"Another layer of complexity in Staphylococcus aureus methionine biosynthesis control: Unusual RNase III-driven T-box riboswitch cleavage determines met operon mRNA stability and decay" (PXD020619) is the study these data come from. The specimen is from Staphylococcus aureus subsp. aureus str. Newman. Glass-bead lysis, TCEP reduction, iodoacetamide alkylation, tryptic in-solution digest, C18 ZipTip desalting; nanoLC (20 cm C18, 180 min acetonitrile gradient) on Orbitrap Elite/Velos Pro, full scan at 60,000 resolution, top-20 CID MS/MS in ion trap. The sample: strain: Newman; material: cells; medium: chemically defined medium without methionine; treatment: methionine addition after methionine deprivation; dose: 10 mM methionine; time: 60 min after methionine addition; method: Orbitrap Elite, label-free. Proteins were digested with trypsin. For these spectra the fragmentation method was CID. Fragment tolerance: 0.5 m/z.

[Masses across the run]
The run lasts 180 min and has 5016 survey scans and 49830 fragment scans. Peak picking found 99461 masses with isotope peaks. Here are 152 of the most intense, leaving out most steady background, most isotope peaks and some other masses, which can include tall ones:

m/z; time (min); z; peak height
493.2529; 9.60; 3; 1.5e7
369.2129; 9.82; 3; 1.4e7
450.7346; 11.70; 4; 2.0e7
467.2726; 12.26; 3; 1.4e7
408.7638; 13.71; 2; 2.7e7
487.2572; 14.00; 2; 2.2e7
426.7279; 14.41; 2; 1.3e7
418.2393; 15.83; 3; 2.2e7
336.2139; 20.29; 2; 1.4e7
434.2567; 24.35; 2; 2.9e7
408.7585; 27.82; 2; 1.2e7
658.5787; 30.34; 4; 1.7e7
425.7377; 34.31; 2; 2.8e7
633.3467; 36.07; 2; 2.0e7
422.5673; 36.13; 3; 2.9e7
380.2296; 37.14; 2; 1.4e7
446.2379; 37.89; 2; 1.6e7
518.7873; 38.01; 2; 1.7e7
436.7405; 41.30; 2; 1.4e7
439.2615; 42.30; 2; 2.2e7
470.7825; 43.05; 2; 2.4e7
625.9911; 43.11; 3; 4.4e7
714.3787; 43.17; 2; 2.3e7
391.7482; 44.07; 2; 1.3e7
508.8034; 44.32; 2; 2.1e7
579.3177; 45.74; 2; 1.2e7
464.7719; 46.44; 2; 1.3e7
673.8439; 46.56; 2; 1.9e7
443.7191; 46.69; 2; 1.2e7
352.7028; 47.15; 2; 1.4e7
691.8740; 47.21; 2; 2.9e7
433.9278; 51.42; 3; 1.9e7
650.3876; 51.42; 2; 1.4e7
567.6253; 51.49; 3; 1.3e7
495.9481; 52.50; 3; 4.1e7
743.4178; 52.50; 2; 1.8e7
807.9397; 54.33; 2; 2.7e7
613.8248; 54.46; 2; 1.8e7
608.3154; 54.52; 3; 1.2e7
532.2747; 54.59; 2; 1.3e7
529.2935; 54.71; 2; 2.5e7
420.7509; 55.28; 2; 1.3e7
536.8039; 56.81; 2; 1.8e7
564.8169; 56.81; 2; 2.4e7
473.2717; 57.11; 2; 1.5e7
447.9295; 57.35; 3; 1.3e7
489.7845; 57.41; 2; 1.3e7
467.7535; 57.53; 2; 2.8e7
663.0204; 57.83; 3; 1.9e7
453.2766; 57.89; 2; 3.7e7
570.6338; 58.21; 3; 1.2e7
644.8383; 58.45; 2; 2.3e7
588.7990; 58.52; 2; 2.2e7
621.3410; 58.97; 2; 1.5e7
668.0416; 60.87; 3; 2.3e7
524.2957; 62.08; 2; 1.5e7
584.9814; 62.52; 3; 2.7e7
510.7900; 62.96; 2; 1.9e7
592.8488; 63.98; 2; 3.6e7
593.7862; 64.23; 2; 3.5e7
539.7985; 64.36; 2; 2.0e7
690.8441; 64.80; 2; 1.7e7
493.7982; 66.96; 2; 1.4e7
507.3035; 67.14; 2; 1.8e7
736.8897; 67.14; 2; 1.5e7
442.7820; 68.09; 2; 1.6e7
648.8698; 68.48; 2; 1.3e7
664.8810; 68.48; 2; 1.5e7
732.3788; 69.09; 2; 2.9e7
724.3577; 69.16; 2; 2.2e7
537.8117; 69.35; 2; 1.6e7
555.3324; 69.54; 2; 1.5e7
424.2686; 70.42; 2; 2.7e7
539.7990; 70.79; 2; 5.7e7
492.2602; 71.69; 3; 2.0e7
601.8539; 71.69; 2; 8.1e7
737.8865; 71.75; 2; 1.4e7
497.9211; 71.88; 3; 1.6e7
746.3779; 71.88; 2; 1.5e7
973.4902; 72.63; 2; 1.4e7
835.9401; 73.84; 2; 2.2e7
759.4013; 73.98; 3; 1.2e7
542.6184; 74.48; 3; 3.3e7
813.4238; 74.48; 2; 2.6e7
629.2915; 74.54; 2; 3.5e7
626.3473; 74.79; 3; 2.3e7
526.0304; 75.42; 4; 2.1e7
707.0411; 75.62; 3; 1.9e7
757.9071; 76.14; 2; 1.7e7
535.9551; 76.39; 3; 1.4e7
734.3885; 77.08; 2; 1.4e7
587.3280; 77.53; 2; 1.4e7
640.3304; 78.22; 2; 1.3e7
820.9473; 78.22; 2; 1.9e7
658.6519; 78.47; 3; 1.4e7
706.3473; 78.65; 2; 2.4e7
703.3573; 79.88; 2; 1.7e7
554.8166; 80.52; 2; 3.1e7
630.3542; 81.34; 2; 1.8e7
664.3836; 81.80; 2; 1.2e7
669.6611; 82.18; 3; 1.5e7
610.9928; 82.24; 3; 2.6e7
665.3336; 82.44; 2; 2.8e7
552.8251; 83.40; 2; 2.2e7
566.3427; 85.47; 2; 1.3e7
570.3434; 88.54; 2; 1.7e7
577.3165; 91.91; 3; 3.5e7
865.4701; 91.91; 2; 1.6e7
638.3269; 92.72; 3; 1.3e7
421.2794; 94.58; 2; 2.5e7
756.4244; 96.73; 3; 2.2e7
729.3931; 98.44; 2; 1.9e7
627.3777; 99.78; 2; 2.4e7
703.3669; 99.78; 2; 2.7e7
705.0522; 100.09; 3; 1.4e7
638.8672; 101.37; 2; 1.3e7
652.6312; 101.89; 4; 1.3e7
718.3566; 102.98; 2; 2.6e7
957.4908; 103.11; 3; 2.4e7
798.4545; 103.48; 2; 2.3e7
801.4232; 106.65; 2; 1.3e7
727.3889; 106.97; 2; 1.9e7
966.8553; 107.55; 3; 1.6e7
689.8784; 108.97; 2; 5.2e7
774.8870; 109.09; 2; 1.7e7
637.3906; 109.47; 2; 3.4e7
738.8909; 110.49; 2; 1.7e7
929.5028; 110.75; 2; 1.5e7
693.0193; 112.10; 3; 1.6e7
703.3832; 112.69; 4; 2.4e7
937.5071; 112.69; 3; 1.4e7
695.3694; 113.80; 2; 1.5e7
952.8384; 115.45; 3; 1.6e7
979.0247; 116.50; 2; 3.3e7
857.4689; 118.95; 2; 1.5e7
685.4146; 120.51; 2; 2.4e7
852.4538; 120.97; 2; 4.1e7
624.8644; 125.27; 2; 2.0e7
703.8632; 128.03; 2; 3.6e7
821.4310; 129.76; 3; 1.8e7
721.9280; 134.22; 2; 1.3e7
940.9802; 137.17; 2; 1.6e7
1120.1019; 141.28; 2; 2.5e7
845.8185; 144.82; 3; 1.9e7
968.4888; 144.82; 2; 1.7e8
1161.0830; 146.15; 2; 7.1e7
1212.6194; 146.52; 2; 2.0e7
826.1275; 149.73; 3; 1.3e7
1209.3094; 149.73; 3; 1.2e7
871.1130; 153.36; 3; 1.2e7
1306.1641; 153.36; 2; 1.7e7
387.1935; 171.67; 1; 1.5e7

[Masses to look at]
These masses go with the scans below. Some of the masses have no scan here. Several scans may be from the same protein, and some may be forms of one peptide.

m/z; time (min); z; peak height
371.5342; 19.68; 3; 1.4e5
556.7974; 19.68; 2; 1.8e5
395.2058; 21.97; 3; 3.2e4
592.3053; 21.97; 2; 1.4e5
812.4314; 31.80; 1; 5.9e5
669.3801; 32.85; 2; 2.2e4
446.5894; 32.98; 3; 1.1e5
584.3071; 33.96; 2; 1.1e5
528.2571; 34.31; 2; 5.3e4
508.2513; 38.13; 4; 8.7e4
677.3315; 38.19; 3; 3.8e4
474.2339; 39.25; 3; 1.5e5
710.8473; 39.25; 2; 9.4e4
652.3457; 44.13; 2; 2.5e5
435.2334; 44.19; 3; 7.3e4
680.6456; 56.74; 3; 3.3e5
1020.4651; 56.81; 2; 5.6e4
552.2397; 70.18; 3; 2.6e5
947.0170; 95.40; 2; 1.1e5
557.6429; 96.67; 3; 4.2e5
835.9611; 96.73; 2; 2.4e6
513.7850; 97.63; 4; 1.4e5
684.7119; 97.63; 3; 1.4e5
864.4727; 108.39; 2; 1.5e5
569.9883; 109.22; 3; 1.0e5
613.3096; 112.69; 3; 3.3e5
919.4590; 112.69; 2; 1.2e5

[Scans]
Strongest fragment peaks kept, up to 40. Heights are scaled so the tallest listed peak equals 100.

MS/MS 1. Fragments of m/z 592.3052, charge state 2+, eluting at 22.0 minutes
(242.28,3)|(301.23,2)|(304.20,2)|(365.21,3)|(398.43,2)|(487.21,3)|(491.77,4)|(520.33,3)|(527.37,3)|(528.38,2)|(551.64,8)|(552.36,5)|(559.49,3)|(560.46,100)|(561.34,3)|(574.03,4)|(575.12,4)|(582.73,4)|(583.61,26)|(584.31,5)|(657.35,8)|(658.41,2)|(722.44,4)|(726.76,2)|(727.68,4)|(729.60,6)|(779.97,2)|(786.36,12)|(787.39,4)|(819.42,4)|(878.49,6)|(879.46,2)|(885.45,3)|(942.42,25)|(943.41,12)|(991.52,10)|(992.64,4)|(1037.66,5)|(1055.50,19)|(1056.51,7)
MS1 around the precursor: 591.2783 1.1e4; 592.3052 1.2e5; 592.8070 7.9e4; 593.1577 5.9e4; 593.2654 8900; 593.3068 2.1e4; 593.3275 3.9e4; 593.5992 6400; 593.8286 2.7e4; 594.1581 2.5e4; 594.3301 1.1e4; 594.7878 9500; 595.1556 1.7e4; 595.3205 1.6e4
Call: KLGVEYEM[Oxidation]AK (confidence 99%)
Protein: Arginine--tRNA ligase (argS, A6QER9)
Labelled peaks:
| m/z | ion |
|---|---|
| 242.28 | b2 |
| 365.21 | y3 |
| 398.43 | b4 |
| 527.37 | b5 |
| 583.61 | precursor-18(2+) |
| 657.35 | y5 |
| 658.41 | y5 13C |
| 786.36 | y6 |
| 787.39 | y6 13C |
| 819.42 | b7 |
| 885.45 | y7 |
| 942.42 | y8 |
| 943.41 | y8 13C |
| 1055.50 | y9 |
| 1056.51 | y9 13C |

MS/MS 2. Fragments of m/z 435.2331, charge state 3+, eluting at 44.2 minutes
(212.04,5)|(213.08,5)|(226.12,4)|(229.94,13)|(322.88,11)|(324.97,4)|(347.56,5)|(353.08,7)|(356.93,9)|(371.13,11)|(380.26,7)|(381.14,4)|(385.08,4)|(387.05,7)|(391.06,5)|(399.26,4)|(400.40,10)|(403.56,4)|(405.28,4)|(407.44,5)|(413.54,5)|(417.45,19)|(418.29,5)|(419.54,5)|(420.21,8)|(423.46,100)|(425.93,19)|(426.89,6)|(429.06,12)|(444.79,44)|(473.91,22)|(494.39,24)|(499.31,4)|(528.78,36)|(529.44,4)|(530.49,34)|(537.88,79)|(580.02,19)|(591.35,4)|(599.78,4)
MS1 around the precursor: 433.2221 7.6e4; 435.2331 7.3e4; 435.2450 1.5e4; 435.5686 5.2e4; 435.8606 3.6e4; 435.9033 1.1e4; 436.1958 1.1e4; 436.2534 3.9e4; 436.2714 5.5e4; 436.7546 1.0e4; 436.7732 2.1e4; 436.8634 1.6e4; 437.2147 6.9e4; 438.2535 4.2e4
Call: DNSVETIELKR (confidence 90%)
Protein: Accessory gene regulator protein A (agrA, P0A0I7)
Labelled peaks:
| m/z | ion |
|---|---|
| 212.04 | b2-18 |
| 213.08 | b2-17 |
| 229.94 | b2 |
| 371.13 | b7-18(2+) or y6-18(2+) |
| 444.79 | y7(2+) or b8(2+) |
| 494.39 | y8(2+) |
| 537.88 | y9(2+) |

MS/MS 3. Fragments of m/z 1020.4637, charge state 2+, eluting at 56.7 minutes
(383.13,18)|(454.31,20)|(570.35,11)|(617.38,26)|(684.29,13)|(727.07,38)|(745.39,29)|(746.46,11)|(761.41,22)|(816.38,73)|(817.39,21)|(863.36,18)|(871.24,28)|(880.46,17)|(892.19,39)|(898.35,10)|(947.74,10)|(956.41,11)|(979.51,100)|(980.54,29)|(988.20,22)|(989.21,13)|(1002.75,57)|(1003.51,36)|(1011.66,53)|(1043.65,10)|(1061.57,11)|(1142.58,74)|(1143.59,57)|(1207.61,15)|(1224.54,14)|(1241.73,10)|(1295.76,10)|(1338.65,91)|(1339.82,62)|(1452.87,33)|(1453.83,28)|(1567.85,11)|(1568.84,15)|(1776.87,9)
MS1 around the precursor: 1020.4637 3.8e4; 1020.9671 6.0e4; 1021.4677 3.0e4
Call: EQSQDNPVYYAQYAHAR (confidence 99%)
Protein: Arginine--tRNA ligase (argS, A6QER9)
Labelled peaks:
| m/z | ion |
|---|---|
| 383.13 | y3 |
| 454.31 | y4 |
| 570.35 | b5-18 |
| 617.38 | y5 |
| 684.29 | b6-18 |
| 727.07 | y12(2+) |
| 745.39 | y6 |
| 746.46 | y6 13C |
| 816.38 | y7 |
| 817.39 | y7 13C |
| 880.46 | b8-18 |
| 892.19 | y15(2+) |
| 898.35 | b8 |
| 956.41 | y16(2+) |
| 979.51 | y8 |
| 980.54 | y8 13C |
| 1011.66 | precursor-18(2+) |
| 1061.57 | b9 |
| 1142.58 | y9 |
| 1143.59 | y9 13C |
| 1207.61 | b10-17 |
| 1224.54 | b10 |
| 1241.73 | y10 |
| 1338.65 | y11 |
| 1339.82 | y11 13C |
| 1452.87 | y12 |
| 1453.83 | y12 13C |
| 1567.85 | y13 |
| 1568.84 | b13-18 |
| 1776.87 | b15-18 |

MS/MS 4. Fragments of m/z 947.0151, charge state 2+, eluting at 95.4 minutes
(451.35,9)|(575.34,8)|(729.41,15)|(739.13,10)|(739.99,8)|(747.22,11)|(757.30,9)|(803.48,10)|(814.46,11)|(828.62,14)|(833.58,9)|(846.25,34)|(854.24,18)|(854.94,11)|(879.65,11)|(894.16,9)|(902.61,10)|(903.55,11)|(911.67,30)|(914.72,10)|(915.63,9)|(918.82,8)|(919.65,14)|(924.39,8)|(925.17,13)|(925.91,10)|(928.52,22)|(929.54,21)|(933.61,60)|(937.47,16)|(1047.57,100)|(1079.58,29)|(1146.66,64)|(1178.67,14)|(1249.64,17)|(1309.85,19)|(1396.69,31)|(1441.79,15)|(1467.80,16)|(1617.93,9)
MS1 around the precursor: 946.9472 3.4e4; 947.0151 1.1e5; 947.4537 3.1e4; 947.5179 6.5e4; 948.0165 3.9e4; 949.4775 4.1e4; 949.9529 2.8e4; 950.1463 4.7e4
Call: IAQIASYVNPNYALVTR (confidence 99%)
Protein: Glycerophosphoryl diester phosphodiesterase (NWMN_1614, A0A0H3KH17)
Labelled peaks:
| m/z | ion |
|---|---|
| 729.41 | b7-18 |
| 747.22 | b7 |
| 828.62 | b8-18 |
| 846.25 | b8 or y15-18(2+) |
| 854.94 | y15(2+) |
| 933.61 | y8 |
| 1047.57 | y9 |
| 1146.66 | y10 |
| 1309.85 | y11 |
| 1396.69 | y12 |
| 1467.80 | y13 |
| 1617.93 | b15 |

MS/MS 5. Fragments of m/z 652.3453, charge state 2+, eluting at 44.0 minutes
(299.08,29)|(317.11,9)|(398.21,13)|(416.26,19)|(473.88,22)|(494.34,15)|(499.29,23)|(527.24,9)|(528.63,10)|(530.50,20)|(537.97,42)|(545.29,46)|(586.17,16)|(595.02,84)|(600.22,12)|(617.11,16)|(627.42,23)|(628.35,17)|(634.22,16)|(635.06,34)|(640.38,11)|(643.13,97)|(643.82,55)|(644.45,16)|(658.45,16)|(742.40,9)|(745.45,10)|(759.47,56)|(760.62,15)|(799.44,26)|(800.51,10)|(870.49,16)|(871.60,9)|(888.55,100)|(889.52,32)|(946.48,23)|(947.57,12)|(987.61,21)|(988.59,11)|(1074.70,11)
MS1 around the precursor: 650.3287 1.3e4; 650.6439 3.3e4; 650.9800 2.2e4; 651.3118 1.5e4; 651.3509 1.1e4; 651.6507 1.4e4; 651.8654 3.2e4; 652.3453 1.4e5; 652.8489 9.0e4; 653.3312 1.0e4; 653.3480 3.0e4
Call: DNSVETIELKR (confidence 99%)
Protein: Accessory gene regulator protein A (agrA, P0A0I7)
Labelled peaks:
| m/z | ion |
|---|---|
| 299.08 | b3-18 |
| 317.11 | b3 |
| 398.21 | b4-18 |
| 416.26 | b4 or y3 |
| 494.34 | y8(2+) |
| 527.24 | b5-18 |
| 537.97 | y9(2+) |
| 545.29 | b5 or y4 |
| 595.02 | y10(2+) |
| 643.13 | precursor-18(2+) |
| 658.45 | y5 |
| 742.40 | b7-17 |
| 759.47 | y6 |
| 760.62 | y6 13C |
| 870.49 | y7-18 or b8-18 |
| 888.55 | y7 |
| 889.52 | y7 13C |
| 987.61 | y8 |
| 988.59 | y8 13C |
| 1074.70 | y9 |

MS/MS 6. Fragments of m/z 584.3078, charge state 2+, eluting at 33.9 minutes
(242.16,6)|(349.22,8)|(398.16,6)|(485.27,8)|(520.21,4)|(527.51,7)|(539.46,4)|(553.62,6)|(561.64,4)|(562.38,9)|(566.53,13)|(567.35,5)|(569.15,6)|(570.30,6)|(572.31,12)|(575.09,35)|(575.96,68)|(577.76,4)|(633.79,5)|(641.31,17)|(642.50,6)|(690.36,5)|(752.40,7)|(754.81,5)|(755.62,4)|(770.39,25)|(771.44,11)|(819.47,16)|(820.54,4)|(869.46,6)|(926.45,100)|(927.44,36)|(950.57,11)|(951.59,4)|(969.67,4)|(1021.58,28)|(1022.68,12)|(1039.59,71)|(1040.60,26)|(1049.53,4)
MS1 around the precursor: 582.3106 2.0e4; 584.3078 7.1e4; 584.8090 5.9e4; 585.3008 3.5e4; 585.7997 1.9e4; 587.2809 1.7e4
Relative to scan 1, the neutral mass is about 15.99 Da lighter. Shared peaks include scan 1's b2 and b7. Shifted by that mass: that scan's y3 to 349.22, y5 to 641.31, y6 to 770.39, y7 to 869.46, y8 to 926.45.
Call: KLGVEYEMAK (confidence 99%)
Protein: Arginine--tRNA ligase (argS, A6QER9)
Labelled peaks:
| m/z | ion |
|---|---|
| 242.16 | b2 |
| 349.22 | y3 |
| 520.21 | y9(2+) |
| 575.09 | precursor-18(2+) |
| 641.31 | y5 |
| 642.50 | y5 13C |
| 690.36 | b6 |
| 752.40 | y6-18 |
| 770.39 | y6 |
| 771.44 | y6 13C |
| 819.47 | b7 |
| 820.54 | b7 13C |
| 869.46 | y7 |
| 926.45 | y8 |
| 927.44 | y8 13C |
| 950.57 | b8 |
| 951.59 | b8 13C |
| 1021.58 | b9 |
| 1022.68 | b9 13C |
| 1039.59 | y9 |
| 1040.60 | y9 13C |

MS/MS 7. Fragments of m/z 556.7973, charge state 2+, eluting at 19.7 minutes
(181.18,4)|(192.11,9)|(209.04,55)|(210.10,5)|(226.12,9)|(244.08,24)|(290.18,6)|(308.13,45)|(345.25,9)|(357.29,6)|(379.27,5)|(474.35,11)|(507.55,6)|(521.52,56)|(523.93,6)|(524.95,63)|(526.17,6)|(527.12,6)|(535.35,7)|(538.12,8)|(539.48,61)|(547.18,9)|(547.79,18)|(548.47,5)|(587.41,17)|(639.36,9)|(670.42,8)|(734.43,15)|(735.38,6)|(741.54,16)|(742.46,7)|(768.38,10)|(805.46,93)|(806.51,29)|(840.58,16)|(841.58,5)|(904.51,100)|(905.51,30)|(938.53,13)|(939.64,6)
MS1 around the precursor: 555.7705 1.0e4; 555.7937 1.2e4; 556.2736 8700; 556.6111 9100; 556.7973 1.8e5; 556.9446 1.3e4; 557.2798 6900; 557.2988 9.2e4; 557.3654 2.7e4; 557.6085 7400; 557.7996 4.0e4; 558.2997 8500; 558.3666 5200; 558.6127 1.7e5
Call: AHVAM[Oxidation]IEAVR (confidence 95%) or AHVSMIEAVR (confidence 5%)
Another sequence also explains some of the peaks.
Protein: Arginine--tRNA ligase (argS, A6QER9)
Labelled peaks for the first candidate:
| m/z | ion |
|---|---|
| 181.18 | a2 |
| 192.11 | b2-17 |
| 209.04 | b2 |
| 290.18 | b3-18 |
| 308.13 | b3 |
| 345.25 | y3 |
| 379.27 | b4 |
| 474.35 | y4 |
| 521.52 | y9(2+) |
| 547.79 | precursor-18(2+) |
| 587.41 | y5 |
| 639.36 | b6 |
| 734.43 | y6 |
| 735.38 | y6 13C |
| 768.38 | b7 |
| 805.46 | y7 |
| 806.51 | y7 13C |
| 904.51 | y8 |
| 905.51 | y8 13C |
| 938.53 | b9 |
| 939.64 | b9 13C |

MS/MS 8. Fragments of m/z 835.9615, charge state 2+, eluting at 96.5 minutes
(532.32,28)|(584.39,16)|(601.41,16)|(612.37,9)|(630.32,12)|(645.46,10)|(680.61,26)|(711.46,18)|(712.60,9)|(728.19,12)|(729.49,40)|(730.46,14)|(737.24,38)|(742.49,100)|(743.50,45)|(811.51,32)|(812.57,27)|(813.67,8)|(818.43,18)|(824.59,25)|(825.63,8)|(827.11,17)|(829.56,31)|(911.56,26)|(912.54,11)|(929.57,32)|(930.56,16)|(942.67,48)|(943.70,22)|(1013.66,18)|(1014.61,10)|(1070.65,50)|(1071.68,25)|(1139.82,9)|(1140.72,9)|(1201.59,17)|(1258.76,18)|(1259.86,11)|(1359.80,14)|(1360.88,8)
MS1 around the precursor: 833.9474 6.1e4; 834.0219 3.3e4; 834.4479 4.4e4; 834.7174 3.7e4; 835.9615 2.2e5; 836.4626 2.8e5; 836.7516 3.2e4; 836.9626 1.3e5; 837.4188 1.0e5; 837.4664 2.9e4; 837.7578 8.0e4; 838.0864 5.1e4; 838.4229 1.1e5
Call: VVITGMGALSPIGNDVK (confidence 99%)
Protein: 3-oxoacyl-[acyl-carrier-protein] synthase 2 (fabF, Q99VA6)
Labelled peaks:
| m/z | ion |
|---|---|
| 532.32 | y5 |
| 584.39 | b6-17 |
| 601.41 | b6 |
| 645.46 | y6 |
| 680.61 | y14(2+) |
| 711.46 | b8-18 |
| 712.60 | b8-18 13C |
| 729.49 | b8 |
| 730.46 | b8 13C |
| 737.24 | y15(2+) |
| 742.49 | y7 |
| 743.50 | y7 13C |
| 824.59 | b9-18 |
| 825.63 | b9-18 13C |
| 827.11 | precursor-18(2+) |
| 829.56 | y8 |
| 911.56 | b10-18 |
| 912.54 | b10-18 13C |
| 929.57 | b10 |
| 930.56 | b10 13C |
| 942.67 | y9 |
| 943.70 | y9 13C |
| 1013.66 | y10 |
| 1014.61 | y10 13C |
| 1070.65 | y11 |
| 1071.68 | y11 13C |
| 1139.82 | b12 |
| 1201.59 | y12 |
| 1258.76 | y13 |
| 1259.86 | y13 13C |
| 1359.80 | y14 |
| 1360.88 | y14 13C |

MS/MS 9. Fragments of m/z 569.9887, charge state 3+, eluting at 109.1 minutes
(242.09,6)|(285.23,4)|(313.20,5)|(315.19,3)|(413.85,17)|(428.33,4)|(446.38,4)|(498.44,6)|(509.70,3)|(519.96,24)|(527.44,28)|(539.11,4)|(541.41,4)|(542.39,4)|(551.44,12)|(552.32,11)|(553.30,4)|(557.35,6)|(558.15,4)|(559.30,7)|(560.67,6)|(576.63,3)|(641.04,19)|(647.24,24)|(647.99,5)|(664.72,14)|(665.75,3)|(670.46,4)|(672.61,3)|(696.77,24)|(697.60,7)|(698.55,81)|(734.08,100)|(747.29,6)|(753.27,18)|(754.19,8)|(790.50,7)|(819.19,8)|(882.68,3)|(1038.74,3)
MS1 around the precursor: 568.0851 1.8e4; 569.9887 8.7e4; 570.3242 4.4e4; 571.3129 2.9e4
Call: AGLADEIPDIKIEVPK (confidence 99%)
Protein: Arginine--tRNA ligase (argS, A6QER9)
Labelled peaks:
| m/z | ion |
|---|---|
| 242.09 | b3 |
| 285.23 | a4 |
| 313.20 | b4 |
| 413.85 | y7(2+) |
| 428.33 | b5 |
| 498.44 | b10(2+) |
| 519.96 | y9(2+) |
| 527.44 | y14(3+) |
| 557.35 | b6 |
| 576.63 | y10(2+) |
| 641.04 | y11(2+) |
| 670.46 | b7 |
| 698.55 | y12(2+) |
| 734.08 | y13(2+) |
| 790.50 | y14(2+) |
| 819.19 | y15(2+) |
| 1038.74 | y9 |

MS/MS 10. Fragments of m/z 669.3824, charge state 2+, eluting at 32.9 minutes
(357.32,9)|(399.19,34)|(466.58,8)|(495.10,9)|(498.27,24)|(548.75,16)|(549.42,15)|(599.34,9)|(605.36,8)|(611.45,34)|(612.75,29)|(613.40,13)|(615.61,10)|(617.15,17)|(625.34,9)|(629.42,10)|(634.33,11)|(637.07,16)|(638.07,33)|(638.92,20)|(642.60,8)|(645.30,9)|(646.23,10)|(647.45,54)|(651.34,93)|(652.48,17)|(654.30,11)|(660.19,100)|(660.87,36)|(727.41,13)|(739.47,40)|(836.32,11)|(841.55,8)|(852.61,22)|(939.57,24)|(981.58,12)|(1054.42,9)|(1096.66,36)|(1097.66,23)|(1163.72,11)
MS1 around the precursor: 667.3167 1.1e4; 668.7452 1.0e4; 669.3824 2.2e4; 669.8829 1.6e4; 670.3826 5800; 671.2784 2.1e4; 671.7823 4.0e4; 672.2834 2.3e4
Call: LKDELQIVSHR (confidence 99%)
Protein: Glycerophosphoryl diester phosphodiesterase (NWMN_1614, A0A0H3KH17)
Labelled peaks:
| m/z | ion |
|---|---|
| 357.32 | b3 |
| 399.19 | y3 |
| 498.27 | y4 |
| 548.75 | y9(2+) |
| 599.34 | b5 |
| 611.45 | y5 |
| 660.19 | precursor-18(2+) |
| 727.41 | b6 |
| 739.47 | y6 |
| 852.61 | y7 |
| 939.57 | b8 |
| 981.58 | y8 |
| 1096.66 | y9 |
| 1097.66 | y9 13C |
| 1163.72 | b10 |

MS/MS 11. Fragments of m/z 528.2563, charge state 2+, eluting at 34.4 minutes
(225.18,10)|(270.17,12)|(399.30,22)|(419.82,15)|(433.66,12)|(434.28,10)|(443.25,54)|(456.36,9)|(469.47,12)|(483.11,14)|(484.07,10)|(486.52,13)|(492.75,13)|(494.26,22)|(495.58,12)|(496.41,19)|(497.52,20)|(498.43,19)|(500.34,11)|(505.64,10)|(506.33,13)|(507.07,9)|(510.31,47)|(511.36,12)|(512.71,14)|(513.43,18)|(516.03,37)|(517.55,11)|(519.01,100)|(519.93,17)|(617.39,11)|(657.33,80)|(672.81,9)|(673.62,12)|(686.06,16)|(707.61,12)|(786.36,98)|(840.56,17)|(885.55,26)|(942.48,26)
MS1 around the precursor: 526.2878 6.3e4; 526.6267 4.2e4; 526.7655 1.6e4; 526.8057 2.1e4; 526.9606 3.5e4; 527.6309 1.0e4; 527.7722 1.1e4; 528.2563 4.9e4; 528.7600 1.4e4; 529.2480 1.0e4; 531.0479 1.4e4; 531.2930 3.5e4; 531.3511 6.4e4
Against scan 1, the neutral mass is about 128.10 Da lighter. The peaks in common include that scan's y5, y6, y7 and y8. Shifted by that mass: scan 1's b4 to 270.17 (b3 here), b5 to 399.30 (b4 here).
Call: LGVEYEM[Oxidation]AK (confidence 99%)
Protein: Arginine--tRNA ligase (argS, A6QER9)
Labelled peaks:
| m/z | ion |
|---|---|
| 270.17 | b3 |
| 399.30 | b4 |
| 443.25 | y7(2+) |
| 494.26 | y4 |
| 519.01 | precursor-18(2+) |
| 657.33 | y5 |
| 786.36 | y6 |
| 885.55 | y7 |
| 942.48 | y8 |

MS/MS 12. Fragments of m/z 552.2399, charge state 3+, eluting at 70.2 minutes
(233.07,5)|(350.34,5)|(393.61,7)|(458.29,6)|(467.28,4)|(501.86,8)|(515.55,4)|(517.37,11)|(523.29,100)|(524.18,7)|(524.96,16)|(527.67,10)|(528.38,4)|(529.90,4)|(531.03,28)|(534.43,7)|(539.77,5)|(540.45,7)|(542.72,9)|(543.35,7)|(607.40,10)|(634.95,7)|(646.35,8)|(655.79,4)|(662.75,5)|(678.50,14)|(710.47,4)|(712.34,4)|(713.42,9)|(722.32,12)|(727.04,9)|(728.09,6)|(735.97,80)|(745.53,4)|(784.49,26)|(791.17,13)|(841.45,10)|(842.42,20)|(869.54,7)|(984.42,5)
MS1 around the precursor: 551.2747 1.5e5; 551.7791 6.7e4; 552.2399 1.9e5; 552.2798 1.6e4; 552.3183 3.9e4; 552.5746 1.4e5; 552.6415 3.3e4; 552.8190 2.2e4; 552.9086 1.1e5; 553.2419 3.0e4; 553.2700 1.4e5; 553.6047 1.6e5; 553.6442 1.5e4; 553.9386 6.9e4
Call: SPDSHFDFDM[Oxidation]ELAK (confidence 99%)
Protein: Arginine--tRNA ligase (argS, A6QER9)
Labelled peaks:
| m/z | ion |
|---|---|
| 393.61 | b7(2+) |
| 458.29 | b8-18(2+) |
| 467.28 | b8(2+) |
| 517.37 | y13-18(3+) |
| 523.29 | y13(3+) |
| 524.96 | b9(2+) |
| 607.40 | y5 |
| 634.95 | y10(2+) |
| 662.75 | b11(2+) |
| 678.50 | y11(2+) |
| 710.47 | b12-18(2+) |
| 722.32 | y6 |
| 727.04 | y12-18(2+) |
| 735.97 | y12(2+) |
| 784.49 | y13(2+) |
| 869.54 | y7 |
| 984.42 | y8 |

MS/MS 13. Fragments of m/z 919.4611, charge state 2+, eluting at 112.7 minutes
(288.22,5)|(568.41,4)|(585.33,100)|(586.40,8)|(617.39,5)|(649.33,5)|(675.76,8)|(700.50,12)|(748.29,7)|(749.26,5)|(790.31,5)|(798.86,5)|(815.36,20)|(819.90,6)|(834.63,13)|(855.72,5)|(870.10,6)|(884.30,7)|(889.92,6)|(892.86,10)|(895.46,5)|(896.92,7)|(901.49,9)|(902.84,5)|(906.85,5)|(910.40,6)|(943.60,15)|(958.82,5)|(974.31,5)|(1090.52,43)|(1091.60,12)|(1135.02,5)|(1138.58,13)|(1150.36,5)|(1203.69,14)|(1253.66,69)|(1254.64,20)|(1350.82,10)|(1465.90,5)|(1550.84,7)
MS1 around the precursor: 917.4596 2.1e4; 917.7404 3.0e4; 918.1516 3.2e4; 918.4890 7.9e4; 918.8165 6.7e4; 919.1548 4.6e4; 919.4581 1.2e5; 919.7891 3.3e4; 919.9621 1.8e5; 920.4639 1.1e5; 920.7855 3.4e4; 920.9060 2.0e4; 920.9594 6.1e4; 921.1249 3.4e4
Call: VAAMDFIFKDDPAELR (confidence 99%)
Protein: Accessory gene regulator protein A (agrA, P0A0I7)
Labelled peaks:
| m/z | ion |
|---|---|
| 288.22 | y2 |
| 568.41 | y5-17 |
| 585.33 | y5 |
| 586.40 | y5 13C |
| 617.39 | b6-18 |
| 675.76 | y11(2+) or b12(2+) |
| 700.50 | y6 |
| 748.29 | b7 |
| 798.86 | y13(2+) |
| 815.36 | y7 |
| 834.63 | y14(2+) |
| 870.10 | y15(2+) |
| 895.46 | b8 |
| 910.40 | precursor-18(2+) |
| 943.60 | y8 |
| 1090.52 | y9 |
| 1091.60 | y9 13C |
| 1138.58 | b10 |
| 1203.69 | y10 |
| 1253.66 | b11 |
| 1254.64 | b11 13C |
| 1350.82 | y11 or b12 |
| 1465.90 | y12 |
| 1550.84 | b14 |

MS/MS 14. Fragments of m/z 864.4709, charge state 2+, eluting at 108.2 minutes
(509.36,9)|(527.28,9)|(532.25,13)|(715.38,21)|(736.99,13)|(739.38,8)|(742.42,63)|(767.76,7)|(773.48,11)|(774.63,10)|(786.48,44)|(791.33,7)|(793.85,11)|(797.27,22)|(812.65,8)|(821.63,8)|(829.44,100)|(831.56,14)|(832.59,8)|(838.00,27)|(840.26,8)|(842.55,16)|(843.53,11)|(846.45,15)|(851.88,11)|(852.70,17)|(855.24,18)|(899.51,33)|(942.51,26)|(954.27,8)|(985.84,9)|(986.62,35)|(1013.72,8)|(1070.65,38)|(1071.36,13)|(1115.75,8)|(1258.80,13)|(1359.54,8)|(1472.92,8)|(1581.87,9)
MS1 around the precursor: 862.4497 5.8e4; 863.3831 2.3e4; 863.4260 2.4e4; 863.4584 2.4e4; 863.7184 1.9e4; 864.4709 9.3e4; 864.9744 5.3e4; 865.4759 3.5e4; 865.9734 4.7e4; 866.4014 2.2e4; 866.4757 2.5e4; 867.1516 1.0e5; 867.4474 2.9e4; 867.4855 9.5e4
Relative to scan 8, the neutral mass is about 57.02 Da heavier. Shared peaks include that scan's y5, y7, y8, y9, y10, y11, y13 and y15(2+). Shifted by that mass: that scan's b10 to 986.62.
Call: [Carbamidomethyl]-VVITGMGALSPIGNDVK (confidence 75%)
Protein: 3-oxoacyl-[acyl-carrier-protein] synthase 2 (fabF, Q99VA6), if the peptide is right
Labelled peaks:
| m/z | ion |
|---|---|
| 509.36 | b5-18 |
| 527.28 | b5 |
| 532.25 | y5 |
| 715.38 | b7 |
| 736.99 | y15(2+) |
| 742.42 | y7 |
| 786.48 | b8 or y16(2+) |
| 829.44 | y8 |
| 899.51 | b9 |
| 942.51 | y9 |
| 986.62 | b10 |
| 1013.72 | y10 |
| 1070.65 | y11 |
| 1258.80 | y13 |
| 1472.92 | y15 |
| 1581.87 | b16 |

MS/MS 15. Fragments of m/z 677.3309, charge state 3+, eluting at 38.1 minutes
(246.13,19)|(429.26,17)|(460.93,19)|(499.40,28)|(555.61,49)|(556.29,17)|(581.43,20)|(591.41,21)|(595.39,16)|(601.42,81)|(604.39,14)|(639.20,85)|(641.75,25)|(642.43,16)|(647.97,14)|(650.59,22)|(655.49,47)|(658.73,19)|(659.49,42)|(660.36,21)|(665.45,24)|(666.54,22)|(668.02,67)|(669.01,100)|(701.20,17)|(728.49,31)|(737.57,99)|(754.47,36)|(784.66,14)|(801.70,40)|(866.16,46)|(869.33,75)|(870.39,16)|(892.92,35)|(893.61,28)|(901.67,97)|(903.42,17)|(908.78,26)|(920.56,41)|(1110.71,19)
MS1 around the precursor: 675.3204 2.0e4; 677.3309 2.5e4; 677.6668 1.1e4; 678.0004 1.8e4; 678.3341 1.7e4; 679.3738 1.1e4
Call: DLAEKHPEIKDYSEEAR (confidence 99%)
Protein: Arginine--tRNA ligase (argS, A6QER9)
Labelled peaks:
| m/z | ion |
|---|---|
| 246.13 | y2 |
| 429.26 | b4 |
| 460.93 | b8(2+) |
| 499.40 | y8(2+) |
| 555.61 | y9(2+) |
| 581.43 | b10(2+) |
| 591.41 | y5 |
| 601.42 | y15(3+) |
| 639.20 | b11(2+) or y16(3+) |
| 669.01 | y11(2+) |
| 737.57 | y12(2+) |
| 754.47 | y6 |
| 801.70 | y13(2+) |
| 866.16 | y14(2+) |
| 869.33 | y7 |
| 870.39 | y7 13C |
| 892.92 | b15(2+) |
| 901.67 | y15(2+) |
| 920.56 | b8 |
| 1110.71 | y9 |

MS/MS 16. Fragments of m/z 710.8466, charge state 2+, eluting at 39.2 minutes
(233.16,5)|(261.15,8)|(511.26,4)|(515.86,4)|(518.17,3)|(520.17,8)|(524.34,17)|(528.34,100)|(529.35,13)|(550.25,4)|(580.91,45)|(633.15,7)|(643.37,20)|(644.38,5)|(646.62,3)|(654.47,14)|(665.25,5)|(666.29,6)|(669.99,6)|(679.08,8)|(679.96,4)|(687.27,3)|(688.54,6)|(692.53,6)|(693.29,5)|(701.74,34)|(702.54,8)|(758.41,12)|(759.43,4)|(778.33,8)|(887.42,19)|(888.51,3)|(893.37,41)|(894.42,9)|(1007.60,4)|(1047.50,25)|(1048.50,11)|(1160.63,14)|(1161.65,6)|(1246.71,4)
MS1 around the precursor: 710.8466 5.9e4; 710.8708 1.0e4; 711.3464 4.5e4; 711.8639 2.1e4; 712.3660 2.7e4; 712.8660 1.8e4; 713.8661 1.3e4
Call: IFIC[Carbamidomethyl]EDDPKQR (confidence 99%)
Protein: Accessory gene regulator protein A (agrA, P0A0I7)
Labelled peaks:
| m/z | ion |
|---|---|
| 233.16 | a2 |
| 261.15 | b2 |
| 511.26 | y4-17 |
| 524.34 | y8(2+) |
| 528.34 | y4 |
| 529.35 | y4 13C |
| 580.91 | y9(2+) |
| 643.37 | y5 |
| 644.38 | y5 13C |
| 654.47 | y10(2+) |
| 701.74 | precursor-18(2+) |
| 758.41 | y6 |
| 759.43 | y6 13C |
| 778.33 | b6 |
| 887.42 | y7 |
| 888.51 | y7 13C |
| 893.37 | b7 |
| 894.42 | b7 13C |
| 1047.50 | y8 |
| 1048.50 | y8 13C |
| 1160.63 | y9 |
| 1161.65 | y9 13C |
| 1246.71 | b10 |

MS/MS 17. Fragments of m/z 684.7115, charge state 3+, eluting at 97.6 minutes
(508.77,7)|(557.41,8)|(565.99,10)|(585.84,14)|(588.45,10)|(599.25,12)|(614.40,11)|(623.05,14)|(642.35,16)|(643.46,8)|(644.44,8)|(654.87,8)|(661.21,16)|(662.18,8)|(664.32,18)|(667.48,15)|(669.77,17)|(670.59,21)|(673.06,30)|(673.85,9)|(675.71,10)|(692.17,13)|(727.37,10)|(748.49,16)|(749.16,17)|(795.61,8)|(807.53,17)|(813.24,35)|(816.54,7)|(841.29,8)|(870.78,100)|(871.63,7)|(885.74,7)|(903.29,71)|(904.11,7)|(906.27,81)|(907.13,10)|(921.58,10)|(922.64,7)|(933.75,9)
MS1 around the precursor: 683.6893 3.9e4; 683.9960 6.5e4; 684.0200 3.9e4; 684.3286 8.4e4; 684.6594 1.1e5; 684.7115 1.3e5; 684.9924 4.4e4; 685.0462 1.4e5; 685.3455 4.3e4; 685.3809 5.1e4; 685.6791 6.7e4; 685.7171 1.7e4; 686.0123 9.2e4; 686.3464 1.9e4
Relative to scan 9, this peptide measures about 344.17 Da heavier. Recurring here: scan 9's b6. Moved by the same mass, divided by the ion's charge: that scan's y7(2+) to 585.84 (y10(2+) here), y9(2+) to 692.17 (y12(2+) here), y10(2+) to 748.49 (y13(2+) here), y11(2+) to 813.24 (y14(2+) here), y12(2+) to 870.78 (y15(2+) here).
Call: AGLADEIPDIKIEVPKDTK (confidence 99%)
Protein: Arginine--tRNA ligase (argS, A6QER9)
Labelled peaks:
| m/z | ion |
|---|---|
| 557.41 | b6 |
| 585.84 | y10(2+) |
| 588.45 | y5 |
| 642.35 | y17(3+) or a7 |
| 692.17 | y12(2+) |
| 748.49 | y13(2+) |
| 813.24 | y14(2+) |
| 816.54 | y7 |
| 870.78 | y15(2+) |
| 903.29 | b17(2+) |
| 906.27 | y16(2+) |

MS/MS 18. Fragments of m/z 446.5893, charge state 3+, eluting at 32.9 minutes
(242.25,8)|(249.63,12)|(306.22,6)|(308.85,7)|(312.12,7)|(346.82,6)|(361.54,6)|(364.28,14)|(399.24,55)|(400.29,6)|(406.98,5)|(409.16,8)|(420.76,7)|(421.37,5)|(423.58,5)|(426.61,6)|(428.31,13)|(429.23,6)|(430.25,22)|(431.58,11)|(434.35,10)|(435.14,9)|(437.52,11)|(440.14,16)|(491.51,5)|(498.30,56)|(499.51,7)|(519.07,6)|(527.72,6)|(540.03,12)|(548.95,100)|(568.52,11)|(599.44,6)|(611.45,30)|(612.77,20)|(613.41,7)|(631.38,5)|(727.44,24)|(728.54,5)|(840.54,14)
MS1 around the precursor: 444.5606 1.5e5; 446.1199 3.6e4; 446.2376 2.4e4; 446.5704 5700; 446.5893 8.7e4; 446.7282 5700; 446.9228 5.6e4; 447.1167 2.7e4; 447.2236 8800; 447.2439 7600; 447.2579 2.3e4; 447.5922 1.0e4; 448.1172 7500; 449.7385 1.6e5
The same neutral mass as scan 10, at another charge and at about the same time. The peaks in common include scan 10's b5, b6, y3, y4, y5 and y9(2+).
Call: LKDELQIVSHR (confidence 99%)
Protein: Glycerophosphoryl diester phosphodiesterase (NWMN_1614, A0A0H3KH17)
Labelled peaks:
| m/z | ion |
|---|---|
| 242.25 | b2 |
| 249.63 | y4(2+) |
| 306.22 | y5(2+) |
| 312.12 | y2 |
| 364.28 | b6(2+) |
| 399.24 | y3 |
| 400.29 | y3 13C |
| 420.76 | b7(2+) |
| 491.51 | y8(2+) |
| 498.30 | y4 |
| 540.03 | y9-18(2+) |
| 548.95 | y9(2+) |
| 599.44 | b5 |
| 611.45 | y5 |
| 612.77 | y10(2+) |
| 727.44 | b6 |
| 728.54 | b6 13C |
| 840.54 | b7 |

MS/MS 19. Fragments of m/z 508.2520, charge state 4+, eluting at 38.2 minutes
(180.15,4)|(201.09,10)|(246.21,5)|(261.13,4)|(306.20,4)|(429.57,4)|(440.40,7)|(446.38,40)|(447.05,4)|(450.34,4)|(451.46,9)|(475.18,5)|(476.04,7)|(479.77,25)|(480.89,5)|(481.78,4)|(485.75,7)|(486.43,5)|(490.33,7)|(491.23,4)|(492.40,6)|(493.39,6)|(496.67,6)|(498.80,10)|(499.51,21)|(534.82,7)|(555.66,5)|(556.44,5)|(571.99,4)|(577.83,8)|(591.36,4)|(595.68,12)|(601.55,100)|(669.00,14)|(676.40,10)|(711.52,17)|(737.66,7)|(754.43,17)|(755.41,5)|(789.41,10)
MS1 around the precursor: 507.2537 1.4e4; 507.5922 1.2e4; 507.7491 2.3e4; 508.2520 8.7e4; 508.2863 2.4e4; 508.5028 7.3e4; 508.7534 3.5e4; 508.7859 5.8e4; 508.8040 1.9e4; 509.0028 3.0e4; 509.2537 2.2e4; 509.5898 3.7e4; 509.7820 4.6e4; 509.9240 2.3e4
The same neutral mass as scan 15, at another charge and at about the same time. Recurring here: that scan's y2, y5, y6, y8(2+), y11(2+) and y15(3+).
Call: DLAEKHPEIKDYSEEAR (confidence 99%)
Protein: Arginine--tRNA ligase (argS, A6QER9)
Labelled peaks:
| m/z | ion |
|---|---|
| 201.09 | a2 |
| 246.21 | y2 |
| 446.38 | y11(3+) |
| 499.51 | y8(2+) |
| 591.36 | y5 |
| 601.55 | y15(3+) |
| 669.00 | y11(2+) |
| 676.40 | b6-18 |
| 711.52 | b12-18(2+) |
| 754.43 | y6 |
| 755.41 | y6 13C |

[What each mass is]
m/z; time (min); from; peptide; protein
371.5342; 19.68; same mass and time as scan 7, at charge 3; AHVAM[Oxidation]IEAVR; argS
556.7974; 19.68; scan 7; AHVAM[Oxidation]IEAVR; argS
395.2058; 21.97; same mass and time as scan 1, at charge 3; KLGVEYEM[Oxidation]AK; argS
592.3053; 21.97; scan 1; KLGVEYEM[Oxidation]AK; argS
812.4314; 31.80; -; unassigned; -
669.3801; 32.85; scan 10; LKDELQIVSHR; Glycerophosphoryl diester phosphodiesterase (A0A0H3KH17)
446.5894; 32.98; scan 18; LKDELQIVSHR; Glycerophosphoryl diester phosphodiesterase (A0A0H3KH17)
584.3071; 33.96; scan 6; KLGVEYEMAK; argS
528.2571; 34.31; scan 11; LGVEYEM[Oxidation]AK; argS
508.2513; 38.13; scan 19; DLAEKHPEIKDYSEEAR; argS
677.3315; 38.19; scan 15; DLAEKHPEIKDYSEEAR; argS
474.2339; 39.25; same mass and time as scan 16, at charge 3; IFIC[Carbamidomethyl]EDDPKQR; agrA
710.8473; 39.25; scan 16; IFIC[Carbamidomethyl]EDDPKQR; agrA
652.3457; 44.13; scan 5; DNSVETIELKR; agrA
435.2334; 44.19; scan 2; DNSVETIELKR; agrA
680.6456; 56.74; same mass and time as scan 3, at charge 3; EQSQDNPVYYAQYAHAR; argS
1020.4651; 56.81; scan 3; EQSQDNPVYYAQYAHAR; argS
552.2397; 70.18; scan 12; SPDSHFDFDM[Oxidation]ELAK; argS
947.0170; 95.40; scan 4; IAQIASYVNPNYALVTR; Glycerophosphoryl diester phosphodiesterase (A0A0H3KH17)
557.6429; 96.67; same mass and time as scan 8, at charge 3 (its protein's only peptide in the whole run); VVITGMGALSPIGNDVK; fabF (rests on one peptide)
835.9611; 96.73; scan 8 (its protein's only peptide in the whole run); VVITGMGALSPIGNDVK; fabF (rests on one peptide)
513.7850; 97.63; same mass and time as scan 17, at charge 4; AGLADEIPDIKIEVPKDTK; argS
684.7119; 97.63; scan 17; AGLADEIPDIKIEVPKDTK; argS
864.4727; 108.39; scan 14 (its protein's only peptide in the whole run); [Carbamidomethyl]-VVITGMGALSPIGNDVK (uncertain); fabF, if the peptide is right (rests on one peptide)
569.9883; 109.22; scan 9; AGLADEIPDIKIEVPK; argS
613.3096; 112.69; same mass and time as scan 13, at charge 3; VAAMDFIFKDDPAELR; agrA
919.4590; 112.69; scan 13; VAAMDFIFKDDPAELR; agrA

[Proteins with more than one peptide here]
- Scans 1, 3, 6, 7, 9, 11, 12, 15, 17 and 19: 8 peptides of Arginine--tRNA ligase (argS, A6QER9). These scans cover residues 22-40, 212-228, 234-243, 411-441 and 526-535 of its 553 residues.
- Scans 2, 5, 13 and 16: 3 peptides of Accessory gene regulator protein A (agrA, P0A0I7). These scans cover residues 3-13, 102-117 and 137-147 of its 238 residues.
- Scans 4, 10 and 18: 2 peptides of Glycerophosphoryl diester phosphodiesterase (NWMN_1614, A0A0H3KH17). These scans cover residues 6-16 and 186-202 of its 247 residues.